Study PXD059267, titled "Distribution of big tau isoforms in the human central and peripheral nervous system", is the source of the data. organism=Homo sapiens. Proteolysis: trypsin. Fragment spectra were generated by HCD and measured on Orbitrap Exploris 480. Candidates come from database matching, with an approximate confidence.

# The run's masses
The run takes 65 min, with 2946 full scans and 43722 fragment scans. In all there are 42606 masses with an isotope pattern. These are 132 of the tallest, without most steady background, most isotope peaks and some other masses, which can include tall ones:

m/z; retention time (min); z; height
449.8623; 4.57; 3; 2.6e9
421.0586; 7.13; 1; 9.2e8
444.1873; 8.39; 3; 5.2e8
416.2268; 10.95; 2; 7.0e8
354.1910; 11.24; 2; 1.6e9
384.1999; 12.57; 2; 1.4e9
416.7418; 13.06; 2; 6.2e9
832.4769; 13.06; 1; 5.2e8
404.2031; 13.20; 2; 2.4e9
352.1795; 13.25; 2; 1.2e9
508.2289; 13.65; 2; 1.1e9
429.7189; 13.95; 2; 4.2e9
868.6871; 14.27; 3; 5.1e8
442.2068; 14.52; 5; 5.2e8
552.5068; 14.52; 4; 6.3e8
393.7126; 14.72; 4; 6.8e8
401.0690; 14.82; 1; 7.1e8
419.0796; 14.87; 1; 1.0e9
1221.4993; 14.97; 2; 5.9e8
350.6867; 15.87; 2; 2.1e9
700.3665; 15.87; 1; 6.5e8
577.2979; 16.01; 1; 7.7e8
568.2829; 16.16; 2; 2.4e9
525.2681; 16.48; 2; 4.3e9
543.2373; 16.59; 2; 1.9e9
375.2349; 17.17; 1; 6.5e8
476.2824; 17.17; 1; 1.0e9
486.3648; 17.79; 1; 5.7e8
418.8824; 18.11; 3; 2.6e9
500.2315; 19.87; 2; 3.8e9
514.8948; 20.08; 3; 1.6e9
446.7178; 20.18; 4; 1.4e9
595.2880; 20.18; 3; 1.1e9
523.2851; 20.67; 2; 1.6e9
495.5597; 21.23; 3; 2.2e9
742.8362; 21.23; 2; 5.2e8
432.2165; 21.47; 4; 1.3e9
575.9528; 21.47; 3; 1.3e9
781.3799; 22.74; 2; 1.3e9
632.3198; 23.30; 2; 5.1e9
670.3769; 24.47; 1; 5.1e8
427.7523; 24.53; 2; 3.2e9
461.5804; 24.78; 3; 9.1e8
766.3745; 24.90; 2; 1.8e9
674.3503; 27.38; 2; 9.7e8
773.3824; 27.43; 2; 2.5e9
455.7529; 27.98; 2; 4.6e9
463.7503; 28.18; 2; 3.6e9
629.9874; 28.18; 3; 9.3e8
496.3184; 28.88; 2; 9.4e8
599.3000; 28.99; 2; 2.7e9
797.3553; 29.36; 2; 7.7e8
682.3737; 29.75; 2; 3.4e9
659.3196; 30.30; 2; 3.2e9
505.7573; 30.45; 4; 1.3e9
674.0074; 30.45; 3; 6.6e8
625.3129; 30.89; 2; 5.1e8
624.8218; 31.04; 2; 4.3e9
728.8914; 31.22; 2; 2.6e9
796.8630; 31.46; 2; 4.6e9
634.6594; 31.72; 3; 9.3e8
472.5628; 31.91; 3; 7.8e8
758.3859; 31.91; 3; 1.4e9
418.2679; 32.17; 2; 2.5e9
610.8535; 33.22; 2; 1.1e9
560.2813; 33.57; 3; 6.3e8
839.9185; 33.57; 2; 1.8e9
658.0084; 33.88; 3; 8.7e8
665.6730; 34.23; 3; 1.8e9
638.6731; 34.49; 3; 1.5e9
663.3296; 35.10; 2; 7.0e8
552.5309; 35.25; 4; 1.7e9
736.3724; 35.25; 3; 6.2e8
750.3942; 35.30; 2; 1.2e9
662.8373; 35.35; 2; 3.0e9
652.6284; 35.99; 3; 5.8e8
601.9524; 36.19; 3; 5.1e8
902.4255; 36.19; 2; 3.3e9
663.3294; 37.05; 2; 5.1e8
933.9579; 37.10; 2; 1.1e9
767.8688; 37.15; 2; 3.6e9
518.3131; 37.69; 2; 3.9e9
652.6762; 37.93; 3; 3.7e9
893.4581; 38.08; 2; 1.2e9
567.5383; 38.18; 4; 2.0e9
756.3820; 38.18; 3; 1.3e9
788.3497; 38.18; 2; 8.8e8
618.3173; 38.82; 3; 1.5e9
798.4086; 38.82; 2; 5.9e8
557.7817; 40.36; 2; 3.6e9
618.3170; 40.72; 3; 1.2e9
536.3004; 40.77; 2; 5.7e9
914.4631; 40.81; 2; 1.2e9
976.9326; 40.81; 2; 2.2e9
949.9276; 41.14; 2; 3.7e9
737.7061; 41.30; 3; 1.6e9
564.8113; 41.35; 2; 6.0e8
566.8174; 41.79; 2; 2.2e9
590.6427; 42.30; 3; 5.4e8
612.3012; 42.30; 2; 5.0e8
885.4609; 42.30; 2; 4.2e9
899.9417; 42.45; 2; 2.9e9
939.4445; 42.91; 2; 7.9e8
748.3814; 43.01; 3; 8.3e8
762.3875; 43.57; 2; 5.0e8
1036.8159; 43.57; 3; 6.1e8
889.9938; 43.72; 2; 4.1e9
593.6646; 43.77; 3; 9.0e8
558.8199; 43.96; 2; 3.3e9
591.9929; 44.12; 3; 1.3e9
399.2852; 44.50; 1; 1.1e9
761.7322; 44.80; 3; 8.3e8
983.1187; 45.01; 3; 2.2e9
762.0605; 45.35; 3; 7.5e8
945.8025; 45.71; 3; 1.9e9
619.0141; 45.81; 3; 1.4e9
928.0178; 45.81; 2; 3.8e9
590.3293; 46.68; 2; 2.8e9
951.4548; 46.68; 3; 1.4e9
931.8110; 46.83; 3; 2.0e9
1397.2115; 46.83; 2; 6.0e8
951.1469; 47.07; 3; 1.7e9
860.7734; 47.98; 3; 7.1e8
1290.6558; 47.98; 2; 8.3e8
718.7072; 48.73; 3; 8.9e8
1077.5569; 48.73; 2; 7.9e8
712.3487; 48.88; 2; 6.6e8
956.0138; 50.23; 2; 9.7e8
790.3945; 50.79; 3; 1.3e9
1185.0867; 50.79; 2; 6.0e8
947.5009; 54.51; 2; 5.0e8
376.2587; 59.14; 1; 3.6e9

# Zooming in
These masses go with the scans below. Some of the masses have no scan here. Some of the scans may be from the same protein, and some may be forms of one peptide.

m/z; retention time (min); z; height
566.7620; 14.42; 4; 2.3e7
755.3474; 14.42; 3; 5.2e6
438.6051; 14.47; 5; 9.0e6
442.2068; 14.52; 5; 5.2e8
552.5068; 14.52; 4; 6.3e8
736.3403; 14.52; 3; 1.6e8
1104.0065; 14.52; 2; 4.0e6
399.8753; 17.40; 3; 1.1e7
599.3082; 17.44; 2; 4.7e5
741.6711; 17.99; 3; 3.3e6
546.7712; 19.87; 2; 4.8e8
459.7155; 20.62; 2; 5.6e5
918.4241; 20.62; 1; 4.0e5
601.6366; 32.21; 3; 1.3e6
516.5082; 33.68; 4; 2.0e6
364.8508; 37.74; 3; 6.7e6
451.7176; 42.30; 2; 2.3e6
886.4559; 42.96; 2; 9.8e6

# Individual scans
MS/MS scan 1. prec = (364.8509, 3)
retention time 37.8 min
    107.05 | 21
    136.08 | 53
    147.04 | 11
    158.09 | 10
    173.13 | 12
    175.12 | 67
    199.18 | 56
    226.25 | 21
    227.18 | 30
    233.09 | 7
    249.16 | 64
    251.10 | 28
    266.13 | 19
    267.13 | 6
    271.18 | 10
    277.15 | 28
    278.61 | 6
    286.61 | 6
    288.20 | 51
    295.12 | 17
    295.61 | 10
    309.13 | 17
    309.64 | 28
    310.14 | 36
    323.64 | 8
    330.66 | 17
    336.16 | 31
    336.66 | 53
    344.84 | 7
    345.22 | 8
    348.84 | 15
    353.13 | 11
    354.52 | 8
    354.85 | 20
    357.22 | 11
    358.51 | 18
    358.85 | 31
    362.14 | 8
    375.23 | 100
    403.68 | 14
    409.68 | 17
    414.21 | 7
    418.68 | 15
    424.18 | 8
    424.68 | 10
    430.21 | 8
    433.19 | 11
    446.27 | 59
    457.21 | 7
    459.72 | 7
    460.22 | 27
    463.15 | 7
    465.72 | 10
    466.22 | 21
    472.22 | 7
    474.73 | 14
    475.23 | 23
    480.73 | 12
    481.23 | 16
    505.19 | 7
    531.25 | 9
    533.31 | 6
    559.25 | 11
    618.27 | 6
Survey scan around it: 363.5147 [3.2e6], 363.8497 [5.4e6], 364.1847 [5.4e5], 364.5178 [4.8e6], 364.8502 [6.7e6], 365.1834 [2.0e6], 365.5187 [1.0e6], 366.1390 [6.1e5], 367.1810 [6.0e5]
Peak annotations:
y1-NH3: 158.09
y1: 175.12
y2-NH3: 271.18
y2: 288.20
y3-H2O: 357.22
precursor-H2O+++: 358.85
y3: 375.23
b8++: 459.72
Likeliest peptide: (cam)-NSRSTDSIR, 30% or NSRSTD(cam)SIR, 10%
From: Cullin-associated NEDD8-dissociated protein 1 (CAND1, Q86VP6), if the peptide is right

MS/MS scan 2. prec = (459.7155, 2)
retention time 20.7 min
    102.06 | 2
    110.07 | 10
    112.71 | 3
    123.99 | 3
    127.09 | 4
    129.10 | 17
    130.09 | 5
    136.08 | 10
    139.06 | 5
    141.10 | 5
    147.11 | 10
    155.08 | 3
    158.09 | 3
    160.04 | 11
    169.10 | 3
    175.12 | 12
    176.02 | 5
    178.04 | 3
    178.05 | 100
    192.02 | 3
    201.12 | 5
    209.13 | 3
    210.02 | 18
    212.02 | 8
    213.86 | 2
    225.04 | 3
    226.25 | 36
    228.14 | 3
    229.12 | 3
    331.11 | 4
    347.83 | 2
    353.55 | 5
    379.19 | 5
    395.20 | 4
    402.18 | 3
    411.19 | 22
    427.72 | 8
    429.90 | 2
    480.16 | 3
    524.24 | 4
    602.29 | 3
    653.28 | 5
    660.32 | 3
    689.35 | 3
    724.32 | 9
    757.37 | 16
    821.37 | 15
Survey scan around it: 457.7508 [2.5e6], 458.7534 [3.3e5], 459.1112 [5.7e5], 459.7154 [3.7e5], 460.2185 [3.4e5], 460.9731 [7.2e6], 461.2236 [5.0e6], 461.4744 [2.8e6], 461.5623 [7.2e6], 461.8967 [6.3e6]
Peak annotations:
immonium E: 102.06
y1-H2O: 129.10
y1-NH3: 130.09
y1: 147.11
y7-CH4SO++: 379.19
b4: 395.20
y7-H2O++: 402.18
y7++: 411.19
precursor-CH4SO++: 427.72
b5: 524.24
y5: 653.28
y6-CH4SO: 660.32
y6: 724.32
y7-CH4SO: 757.37
y7: 821.37
Likeliest peptide: PPAEEM(ox)TK, 99%

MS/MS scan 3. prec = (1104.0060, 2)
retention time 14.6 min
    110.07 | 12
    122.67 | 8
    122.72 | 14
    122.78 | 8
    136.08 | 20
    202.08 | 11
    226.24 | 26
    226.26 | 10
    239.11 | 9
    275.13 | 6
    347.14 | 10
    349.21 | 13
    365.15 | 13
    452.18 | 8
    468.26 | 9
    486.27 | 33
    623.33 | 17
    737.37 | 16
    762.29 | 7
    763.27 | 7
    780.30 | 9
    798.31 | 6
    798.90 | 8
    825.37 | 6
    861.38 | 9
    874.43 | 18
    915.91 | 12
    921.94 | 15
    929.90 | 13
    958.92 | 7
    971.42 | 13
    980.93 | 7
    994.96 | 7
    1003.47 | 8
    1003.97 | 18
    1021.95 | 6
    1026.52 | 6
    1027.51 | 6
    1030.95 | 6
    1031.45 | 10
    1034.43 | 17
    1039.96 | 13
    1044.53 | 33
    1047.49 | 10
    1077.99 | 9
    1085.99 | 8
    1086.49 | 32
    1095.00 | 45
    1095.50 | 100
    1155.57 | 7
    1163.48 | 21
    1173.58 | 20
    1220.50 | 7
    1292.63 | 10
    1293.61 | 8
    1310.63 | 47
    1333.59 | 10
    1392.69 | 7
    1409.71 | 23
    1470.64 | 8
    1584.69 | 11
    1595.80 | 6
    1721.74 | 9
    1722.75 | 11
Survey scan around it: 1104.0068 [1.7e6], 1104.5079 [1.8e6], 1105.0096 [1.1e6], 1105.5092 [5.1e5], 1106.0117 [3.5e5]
Peak annotations:
immonium H: 110.07
immonium Y: 136.08
b2: 202.08
internal HT: 239.11
internal HH: 275.13
b3-H2O: 347.14
y3: 349.21
b3: 365.15
b4: 452.18
y4-H2O: 468.26
y4: 486.27
y5: 623.33
y6: 737.37
b7-H2O: 780.30
b7: 798.31
b15++: 861.38
y7: 874.43
y16++: 921.94
b16++: 929.90
b17-H2O++: 971.42
y17-NH3++: 994.96
y17++: 1003.47
y17++ iso1: 1003.97
b18-H2O++: 1021.95
y9-H2O: 1026.52
y9-NH3: 1027.51
b18++: 1030.95
b18++ iso1: 1031.45
b9: 1034.43
y9: 1044.53
precursor-H2O++: 1095.00
precursor-NH3++: 1095.50
y10-H2O: 1155.57
b10: 1163.48
y10: 1173.58
b11: 1220.50
y11-H2O: 1292.63
y11-NH3: 1293.61
y11: 1310.63
b12: 1333.59
y12: 1409.71
b13: 1470.64
b14: 1584.69
y14: 1595.80
b15: 1721.74
b15 iso1: 1722.75
Likeliest peptide: NSYSC(cam)SVVHEGLHNHHTTK, 99%

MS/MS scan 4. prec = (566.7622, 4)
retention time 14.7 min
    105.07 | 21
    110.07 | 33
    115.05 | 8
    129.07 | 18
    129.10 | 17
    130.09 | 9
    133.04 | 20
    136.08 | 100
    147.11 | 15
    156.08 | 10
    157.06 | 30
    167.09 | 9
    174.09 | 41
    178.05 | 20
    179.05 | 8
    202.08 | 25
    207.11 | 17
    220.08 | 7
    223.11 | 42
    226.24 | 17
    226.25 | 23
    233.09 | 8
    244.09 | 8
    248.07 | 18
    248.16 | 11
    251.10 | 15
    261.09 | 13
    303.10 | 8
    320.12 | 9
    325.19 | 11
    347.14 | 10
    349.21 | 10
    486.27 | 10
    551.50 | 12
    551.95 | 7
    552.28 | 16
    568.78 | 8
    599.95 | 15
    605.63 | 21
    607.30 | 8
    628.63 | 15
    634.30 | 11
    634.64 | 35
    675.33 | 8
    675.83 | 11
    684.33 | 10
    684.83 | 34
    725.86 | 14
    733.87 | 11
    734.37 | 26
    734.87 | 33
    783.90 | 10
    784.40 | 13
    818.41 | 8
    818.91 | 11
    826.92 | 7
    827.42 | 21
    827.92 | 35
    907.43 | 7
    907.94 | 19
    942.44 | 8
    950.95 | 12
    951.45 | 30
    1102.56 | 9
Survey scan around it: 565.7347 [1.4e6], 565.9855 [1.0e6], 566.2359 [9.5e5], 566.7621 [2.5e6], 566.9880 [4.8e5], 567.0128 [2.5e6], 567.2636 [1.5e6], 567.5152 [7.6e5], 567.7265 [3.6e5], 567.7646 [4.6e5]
Peak annotations:
immonium H: 110.07
y1-H2O: 129.10
y1-NH3: 130.09
immonium C(cam): 133.04
immonium Y: 136.08
y1: 147.11
a2: 174.09
b2: 202.08
y2: 248.16
b3-H2O: 347.14
y3: 349.21
y4: 486.27
y11-H2O++: 675.33
y11-H2O++ iso1: 675.83
y11++: 684.33
y12++: 733.87
y14-NH3++: 818.41
y14-NH3++ iso1: 818.91
y14++: 826.92
Likeliest peptide: NSYSC(cam)SVVHEGLH(cam)NHHTTK, 10% or NSYSC(cam)SVVHEGLHNH(cam)HTTK, 10% or NSYSC(cam)SVVHE(cam)GLHNHHTTK, 10% or NSYSC(cam)SVVH(cam)EGLHNHHTTK, 5%

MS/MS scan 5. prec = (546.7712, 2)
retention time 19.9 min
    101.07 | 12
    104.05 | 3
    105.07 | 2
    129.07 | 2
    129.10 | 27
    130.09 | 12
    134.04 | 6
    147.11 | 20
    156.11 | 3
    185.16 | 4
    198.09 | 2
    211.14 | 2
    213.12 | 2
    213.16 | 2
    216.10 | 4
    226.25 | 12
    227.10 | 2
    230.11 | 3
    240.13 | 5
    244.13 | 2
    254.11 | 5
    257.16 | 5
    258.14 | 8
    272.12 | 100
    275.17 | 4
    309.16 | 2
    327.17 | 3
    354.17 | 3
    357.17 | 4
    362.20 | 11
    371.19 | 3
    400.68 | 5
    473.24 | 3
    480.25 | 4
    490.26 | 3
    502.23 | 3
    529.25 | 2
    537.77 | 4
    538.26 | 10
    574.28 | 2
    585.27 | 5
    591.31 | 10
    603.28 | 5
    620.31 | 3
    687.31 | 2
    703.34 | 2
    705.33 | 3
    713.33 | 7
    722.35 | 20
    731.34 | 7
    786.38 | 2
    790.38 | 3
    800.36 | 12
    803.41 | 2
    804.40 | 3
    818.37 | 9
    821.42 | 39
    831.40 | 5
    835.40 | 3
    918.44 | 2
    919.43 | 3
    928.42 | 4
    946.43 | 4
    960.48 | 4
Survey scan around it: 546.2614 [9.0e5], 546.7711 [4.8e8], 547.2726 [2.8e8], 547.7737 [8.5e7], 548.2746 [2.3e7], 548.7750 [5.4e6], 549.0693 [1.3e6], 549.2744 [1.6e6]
Peak annotations:
immonium Q: 101.07
immonium M: 104.05
y1-H2O: 129.10
y1-NH3: 130.09
y1: 147.11
a2: 216.10
y2-H2O: 257.16
y2-NH3: 258.14
y2: 275.17
y3: 362.20
y4-NH3: 473.24
y4: 490.26
precursor-H2O++: 537.77
precursor-NH3++: 538.26
b5-H2O: 585.27
b5: 603.28
a6: 703.34
b6-H2O: 713.33
b6: 731.34
a7: 790.38
b7-H2O: 800.36
b7: 818.37
a8: 918.44
b8-H2O: 928.42
b8: 946.43
Likeliest peptide: ENVM(ox)LQSQK, 30% or KGDATQ(deam)LAC(cam)K, 5%

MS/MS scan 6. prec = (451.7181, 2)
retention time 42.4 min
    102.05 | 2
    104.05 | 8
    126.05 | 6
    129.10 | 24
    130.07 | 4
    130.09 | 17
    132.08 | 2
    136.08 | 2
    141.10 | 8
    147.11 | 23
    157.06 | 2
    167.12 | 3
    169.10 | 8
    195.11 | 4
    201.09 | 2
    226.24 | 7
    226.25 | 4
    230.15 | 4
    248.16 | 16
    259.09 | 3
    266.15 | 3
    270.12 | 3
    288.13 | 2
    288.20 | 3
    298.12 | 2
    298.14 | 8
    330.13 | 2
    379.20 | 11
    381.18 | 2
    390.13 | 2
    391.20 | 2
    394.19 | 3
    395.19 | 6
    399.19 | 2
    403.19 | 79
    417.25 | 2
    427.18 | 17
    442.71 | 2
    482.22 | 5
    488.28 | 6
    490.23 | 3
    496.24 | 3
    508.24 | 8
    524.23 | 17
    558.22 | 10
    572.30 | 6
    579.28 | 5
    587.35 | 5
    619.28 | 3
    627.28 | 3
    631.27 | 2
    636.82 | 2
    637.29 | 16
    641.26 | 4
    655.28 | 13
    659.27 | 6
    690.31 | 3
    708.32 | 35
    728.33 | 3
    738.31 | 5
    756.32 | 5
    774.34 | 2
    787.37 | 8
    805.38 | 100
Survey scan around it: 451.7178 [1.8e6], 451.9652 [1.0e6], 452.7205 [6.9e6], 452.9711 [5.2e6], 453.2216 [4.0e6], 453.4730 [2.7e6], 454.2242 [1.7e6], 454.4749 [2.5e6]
Against scan 2, this peptide measures about 15.99 Da lighter. The peaks in common include that scan's b4, b5 and y1. Shifted by that mass, divided by the ion's charge: that scan's y5 to 637.29, y6 to 708.32, y7 to 805.38, y7++ to 403.19.
Peak annotations:
immonium E: 102.05
immonium M: 104.05
y1-H2O: 129.10
y1-NH3: 130.09
internal PA-CO: 141.10
y1: 147.11
a2: 167.12
internal PA: 169.10
b2: 195.11
internal AE: 201.09
y2-H2O: 230.15
y2: 248.16
internal EE: 259.09
b3: 266.15
internal PAE: 298.14
internal AEE: 330.13
y3: 379.20
internal EEM: 390.13
y7-H2O++: 394.19
b4: 395.19
y7++: 403.19
internal PAEE: 427.18
precursor-H2O++: 442.71
y4-H2O: 490.23
a5: 496.24
y4: 508.24
b5: 524.23
internal PAEEM: 558.22
y5-H2O: 619.28
a6: 627.28
y5: 637.29
b6: 655.28
internal PAEEMT: 659.27
y6-H2O: 690.31
y6: 708.32
a7: 728.33
b7-H2O: 738.31
b7: 756.32
y7-H2O: 787.37
y7: 805.38
Likeliest peptide: PPAEEMTK, 99%

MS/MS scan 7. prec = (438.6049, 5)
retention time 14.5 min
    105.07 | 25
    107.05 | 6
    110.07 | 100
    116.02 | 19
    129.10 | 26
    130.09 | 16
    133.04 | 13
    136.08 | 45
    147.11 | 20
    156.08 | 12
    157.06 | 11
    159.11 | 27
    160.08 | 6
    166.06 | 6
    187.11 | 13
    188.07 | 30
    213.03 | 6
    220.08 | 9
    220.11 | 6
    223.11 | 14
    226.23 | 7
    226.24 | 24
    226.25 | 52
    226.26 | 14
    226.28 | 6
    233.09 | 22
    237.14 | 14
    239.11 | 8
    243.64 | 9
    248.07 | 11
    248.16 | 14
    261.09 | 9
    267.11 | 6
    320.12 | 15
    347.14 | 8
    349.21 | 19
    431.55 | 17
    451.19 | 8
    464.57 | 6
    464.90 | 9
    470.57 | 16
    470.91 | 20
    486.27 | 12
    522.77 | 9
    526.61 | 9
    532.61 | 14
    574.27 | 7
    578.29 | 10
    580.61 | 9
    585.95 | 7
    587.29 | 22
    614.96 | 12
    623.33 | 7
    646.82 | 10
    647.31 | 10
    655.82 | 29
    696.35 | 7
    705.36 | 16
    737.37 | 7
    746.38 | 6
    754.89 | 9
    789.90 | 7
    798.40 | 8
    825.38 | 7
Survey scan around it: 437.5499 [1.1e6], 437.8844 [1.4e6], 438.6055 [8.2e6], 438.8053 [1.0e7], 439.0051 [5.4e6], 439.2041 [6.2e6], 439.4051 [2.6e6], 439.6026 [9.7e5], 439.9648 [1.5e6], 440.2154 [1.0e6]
Against scan 3, the neutral mass is about 18.01 Da lighter. Shared peaks include scan 3's y3, y4, y5 and y6. Shifted by that mass: that scan's b3 to 347.14.
Peak annotations:
immonium H: 110.07
y1-H2O: 129.10
y1-NH3: 130.09
immonium C(cam): 133.04
immonium Y: 136.08
y1: 147.11
a2: 156.08
internal SV-CO: 159.11
b2-H2O: 166.06
internal SV: 187.11
internal SC(cam)-CO: 220.08
internal S(-h2o)Y: 233.09
internal VH: 237.14
internal HT: 239.11
y4++: 243.64
internal SC(cam): 248.07
y2: 248.16
internal HE: 267.11
internal S(-h2o)YS: 320.12
b3: 347.14
y3: 349.21
y12+++: 470.57
y12+++ iso1: 470.91
y4: 486.27
y9++: 522.77
y14+++: 532.61
y10-H2O++: 578.29
y15+++: 585.95
y10++: 587.29
y16+++: 614.96
y5: 623.33
y11-H2O++: 646.82
y11-NH3++: 647.31
y11++: 655.82
y12-H2O++: 696.35
y12++: 705.36
y6: 737.37
y13-NH3++: 746.38
y13++: 754.89
y14-NH3++: 789.90
y14++: 798.40
Likeliest peptide: NS(-h2o)YSC(cam)SVVHEGLHNHHTTK, 65% or NSYS(-h2o)C(cam)SVVHEGLHNHHTTK, 20%

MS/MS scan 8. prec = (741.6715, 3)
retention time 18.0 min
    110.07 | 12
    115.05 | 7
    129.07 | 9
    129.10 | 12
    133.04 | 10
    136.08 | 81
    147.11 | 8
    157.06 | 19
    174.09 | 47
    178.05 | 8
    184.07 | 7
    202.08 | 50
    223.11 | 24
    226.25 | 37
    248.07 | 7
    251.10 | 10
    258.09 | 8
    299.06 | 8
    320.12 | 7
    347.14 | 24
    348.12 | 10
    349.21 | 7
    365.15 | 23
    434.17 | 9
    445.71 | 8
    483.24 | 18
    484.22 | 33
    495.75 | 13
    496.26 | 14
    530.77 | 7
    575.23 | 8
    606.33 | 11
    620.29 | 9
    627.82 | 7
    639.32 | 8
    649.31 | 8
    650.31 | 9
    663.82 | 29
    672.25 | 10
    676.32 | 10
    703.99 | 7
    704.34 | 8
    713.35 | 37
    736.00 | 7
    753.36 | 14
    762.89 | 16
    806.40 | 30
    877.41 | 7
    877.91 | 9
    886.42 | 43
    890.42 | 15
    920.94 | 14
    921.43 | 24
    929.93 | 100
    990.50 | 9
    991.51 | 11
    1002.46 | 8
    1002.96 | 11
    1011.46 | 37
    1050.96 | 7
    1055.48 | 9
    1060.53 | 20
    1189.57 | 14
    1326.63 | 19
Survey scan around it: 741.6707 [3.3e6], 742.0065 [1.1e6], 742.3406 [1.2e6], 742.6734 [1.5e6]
Peak annotations:
immonium H: 110.07
y1-H2O: 129.10
immonium C(cam): 133.04
immonium Y: 136.08
y1: 147.11
a2: 174.09
b2-H2O: 184.07
b2: 202.08
internal SY-CO: 223.11
internal SC(cam): 248.07
internal SY: 251.10
b3-H2O: 347.14
b3-NH3: 348.12
y3: 349.21
b3: 365.15
b4-H2O: 434.17
y7++: 445.71
y9++: 530.77
y16+++: 620.29
y5: 639.32
y11++: 663.82
y12++: 713.35
precursor-NH3+++: 736.00
y6: 753.36
y13++: 762.89
y14++: 806.40
y15-H2O++: 877.41
y15-NH3++: 877.91
y15++: 886.42
y7: 890.42
y16-H2O++: 920.94
y16-NH3++: 921.43
y16++: 929.93
y17-H2O++: 1002.46
y17-NH3++: 1002.96
y17++: 1011.46
y9: 1060.53
y10: 1189.57
y11: 1326.63
Likeliest peptide: NSYSC(cam)SVVHEGLHNHH(ox)TTK, 35% or NSYSC(cam)SVVHEGLHNH(ox)HTTK, 35%

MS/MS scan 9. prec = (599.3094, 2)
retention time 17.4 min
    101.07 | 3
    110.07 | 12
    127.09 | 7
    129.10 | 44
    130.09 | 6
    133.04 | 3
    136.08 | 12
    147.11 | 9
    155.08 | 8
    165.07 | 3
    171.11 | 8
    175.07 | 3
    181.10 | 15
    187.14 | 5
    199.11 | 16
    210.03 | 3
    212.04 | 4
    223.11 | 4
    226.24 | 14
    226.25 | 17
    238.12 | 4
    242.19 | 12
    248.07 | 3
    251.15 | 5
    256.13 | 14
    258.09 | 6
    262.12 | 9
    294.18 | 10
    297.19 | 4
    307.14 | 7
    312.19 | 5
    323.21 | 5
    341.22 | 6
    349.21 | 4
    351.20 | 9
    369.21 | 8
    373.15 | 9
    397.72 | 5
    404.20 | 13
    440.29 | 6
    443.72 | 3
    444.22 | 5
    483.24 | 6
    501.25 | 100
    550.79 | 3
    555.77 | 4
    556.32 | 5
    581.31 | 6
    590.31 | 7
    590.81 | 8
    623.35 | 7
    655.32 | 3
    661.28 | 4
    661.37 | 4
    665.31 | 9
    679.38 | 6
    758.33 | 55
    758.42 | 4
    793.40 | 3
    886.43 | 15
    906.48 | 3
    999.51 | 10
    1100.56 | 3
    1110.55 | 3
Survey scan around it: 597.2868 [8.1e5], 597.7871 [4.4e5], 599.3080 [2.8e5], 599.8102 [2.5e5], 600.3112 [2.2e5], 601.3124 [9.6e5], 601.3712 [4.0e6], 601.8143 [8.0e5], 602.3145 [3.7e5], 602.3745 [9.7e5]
Peak annotations:
y1-H2O: 129.10
y1-NH3: 130.09
immonium C(cam): 133.04
y1: 147.11
a2: 171.11
b2-H2O: 181.10
b2: 199.11
internal IK: 242.19
internal PC(cam): 258.09
b3-H2O: 294.18
y2: 307.14
b3: 312.19
b7++: 397.72
y3: 404.20
b4: 440.29
y7++: 443.72
y4-H2O: 483.24
y4: 501.25
y9++: 550.79
precursor-H2O++: 590.31
precursor-H2O++ iso1: 590.81
y5: 661.28
y6: 758.33
y7: 886.43
y8: 999.51
y9: 1100.56
Likeliest peptide: PTIKPC(cam)PPC(cam)K, 99%

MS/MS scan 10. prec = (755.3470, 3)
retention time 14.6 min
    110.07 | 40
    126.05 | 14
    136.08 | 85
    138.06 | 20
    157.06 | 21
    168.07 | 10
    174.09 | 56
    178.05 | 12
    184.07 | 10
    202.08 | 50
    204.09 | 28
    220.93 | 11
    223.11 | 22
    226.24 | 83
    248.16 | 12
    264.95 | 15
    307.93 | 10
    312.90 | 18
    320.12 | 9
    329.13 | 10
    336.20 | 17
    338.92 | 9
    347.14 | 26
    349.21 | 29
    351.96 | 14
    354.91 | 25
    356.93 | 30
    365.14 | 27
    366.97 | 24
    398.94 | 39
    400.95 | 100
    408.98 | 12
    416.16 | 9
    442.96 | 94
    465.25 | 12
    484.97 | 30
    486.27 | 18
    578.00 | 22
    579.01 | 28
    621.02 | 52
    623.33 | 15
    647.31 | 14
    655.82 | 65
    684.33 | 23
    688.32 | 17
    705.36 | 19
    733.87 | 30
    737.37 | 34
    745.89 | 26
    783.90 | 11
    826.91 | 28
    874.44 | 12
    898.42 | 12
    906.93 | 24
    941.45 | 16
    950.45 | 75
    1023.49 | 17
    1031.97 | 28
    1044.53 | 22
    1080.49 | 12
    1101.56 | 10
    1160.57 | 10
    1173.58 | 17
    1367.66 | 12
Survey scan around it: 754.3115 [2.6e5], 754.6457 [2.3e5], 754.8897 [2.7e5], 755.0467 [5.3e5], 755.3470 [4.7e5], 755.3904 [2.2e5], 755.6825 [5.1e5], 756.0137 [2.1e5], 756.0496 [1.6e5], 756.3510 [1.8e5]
Relative to scan 3, the neutral mass is about 57.02 Da heavier. The peaks in common include scan 3's b3, y3, y4, y5, y6, y7, y9 and y10. Moved by the same mass, divided by the ion's charge: that scan's y11 to 1367.66, y16++ to 950.45, y17++ to 1031.97.
Peak annotations:
immonium H: 110.07
immonium Y: 136.08
a2: 174.09
b2-H2O: 184.07
b2: 202.08
y2: 248.16
b3-H2O: 347.14
y3: 349.21
b3: 365.14
y4: 486.27
y5: 623.33
y11++: 684.33
y17+++: 688.32
y12++: 733.87
y6: 737.37
y14++: 826.91
y7: 874.44
y15-NH3++: 898.42
y15++: 906.93
y16-H2O++: 941.45
y16++: 950.45
y17++: 1031.97
y9: 1044.53
y10: 1173.58
y11: 1367.66
Likeliest peptide: NSYSC(cam)SVVH(cam)EGLHNHHTTK, 70%

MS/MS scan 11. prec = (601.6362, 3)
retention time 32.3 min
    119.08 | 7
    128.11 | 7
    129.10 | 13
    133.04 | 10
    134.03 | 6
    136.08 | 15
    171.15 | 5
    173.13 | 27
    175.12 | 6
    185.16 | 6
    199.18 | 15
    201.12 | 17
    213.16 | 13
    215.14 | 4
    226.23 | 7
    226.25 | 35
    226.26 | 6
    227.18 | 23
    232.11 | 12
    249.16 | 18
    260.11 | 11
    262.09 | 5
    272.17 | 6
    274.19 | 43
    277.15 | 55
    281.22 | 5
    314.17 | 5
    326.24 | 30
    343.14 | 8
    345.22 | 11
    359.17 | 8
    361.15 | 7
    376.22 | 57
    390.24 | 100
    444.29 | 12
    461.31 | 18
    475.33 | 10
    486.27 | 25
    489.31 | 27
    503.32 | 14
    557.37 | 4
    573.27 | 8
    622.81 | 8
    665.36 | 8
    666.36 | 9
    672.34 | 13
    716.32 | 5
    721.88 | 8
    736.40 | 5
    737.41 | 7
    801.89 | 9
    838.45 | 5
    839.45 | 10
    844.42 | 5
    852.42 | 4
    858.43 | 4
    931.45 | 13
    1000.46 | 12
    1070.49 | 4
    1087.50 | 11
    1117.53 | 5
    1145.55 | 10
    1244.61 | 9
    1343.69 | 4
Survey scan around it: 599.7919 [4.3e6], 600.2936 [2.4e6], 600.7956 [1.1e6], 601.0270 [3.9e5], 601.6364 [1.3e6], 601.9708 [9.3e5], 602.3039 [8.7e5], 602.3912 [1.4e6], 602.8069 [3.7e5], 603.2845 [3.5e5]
Peak annotations:
immonium C(cam): 133.04
a2: 173.13
b2: 201.12
b3-H2O: 343.14
b3: 361.15
y10++: 573.27
y11++: 622.81
y12++: 672.34
y13++: 721.88
y14++: 801.89
y15++: 852.42
y10: 1145.55
y11: 1244.61
y12: 1343.69
Likeliest peptide: VTC(cam)VVVDISKDDPEVQ, 35%

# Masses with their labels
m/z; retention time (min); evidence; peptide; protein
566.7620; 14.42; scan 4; NSYSC(cam)SVVHEGLH(cam)NHHTTK (only a guess); -
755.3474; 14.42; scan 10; NSYSC(cam)SVVH(cam)EGLHNHHTTK (uncertain); -
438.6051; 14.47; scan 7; NS(-h2o)YSC(cam)SVVHEGLHNHHTTK (site uncertain); -
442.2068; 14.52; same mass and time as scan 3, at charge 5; NSYSC(cam)SVVHEGLHNHHTTK; -
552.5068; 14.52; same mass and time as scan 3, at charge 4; NSYSC(cam)SVVHEGLHNHHTTK; -
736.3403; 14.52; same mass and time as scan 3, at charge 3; NSYSC(cam)SVVHEGLHNHHTTK; -
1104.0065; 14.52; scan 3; NSYSC(cam)SVVHEGLHNHHTTK; -
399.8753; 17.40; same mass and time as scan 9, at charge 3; PTIKPC(cam)PPC(cam)K; -
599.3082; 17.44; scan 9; PTIKPC(cam)PPC(cam)K; -
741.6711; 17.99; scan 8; NSYSC(cam)SVVHEGLHNHH(ox)TTK (only a guess); -
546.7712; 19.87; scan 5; ENVM(ox)LQSQK (only a guess); -
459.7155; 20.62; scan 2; PPAEEM(ox)TK; -
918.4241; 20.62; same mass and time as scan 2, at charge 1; PPAEEM(ox)TK; -
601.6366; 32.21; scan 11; VTC(cam)VVVDISKDDPEVQ (only a guess); -
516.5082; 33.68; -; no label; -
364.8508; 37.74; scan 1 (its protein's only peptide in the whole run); (cam)-NSRSTDSIR (only a guess); CAND1, if the peptide is right (rests on one peptide)
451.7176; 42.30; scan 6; PPAEEMTK; -
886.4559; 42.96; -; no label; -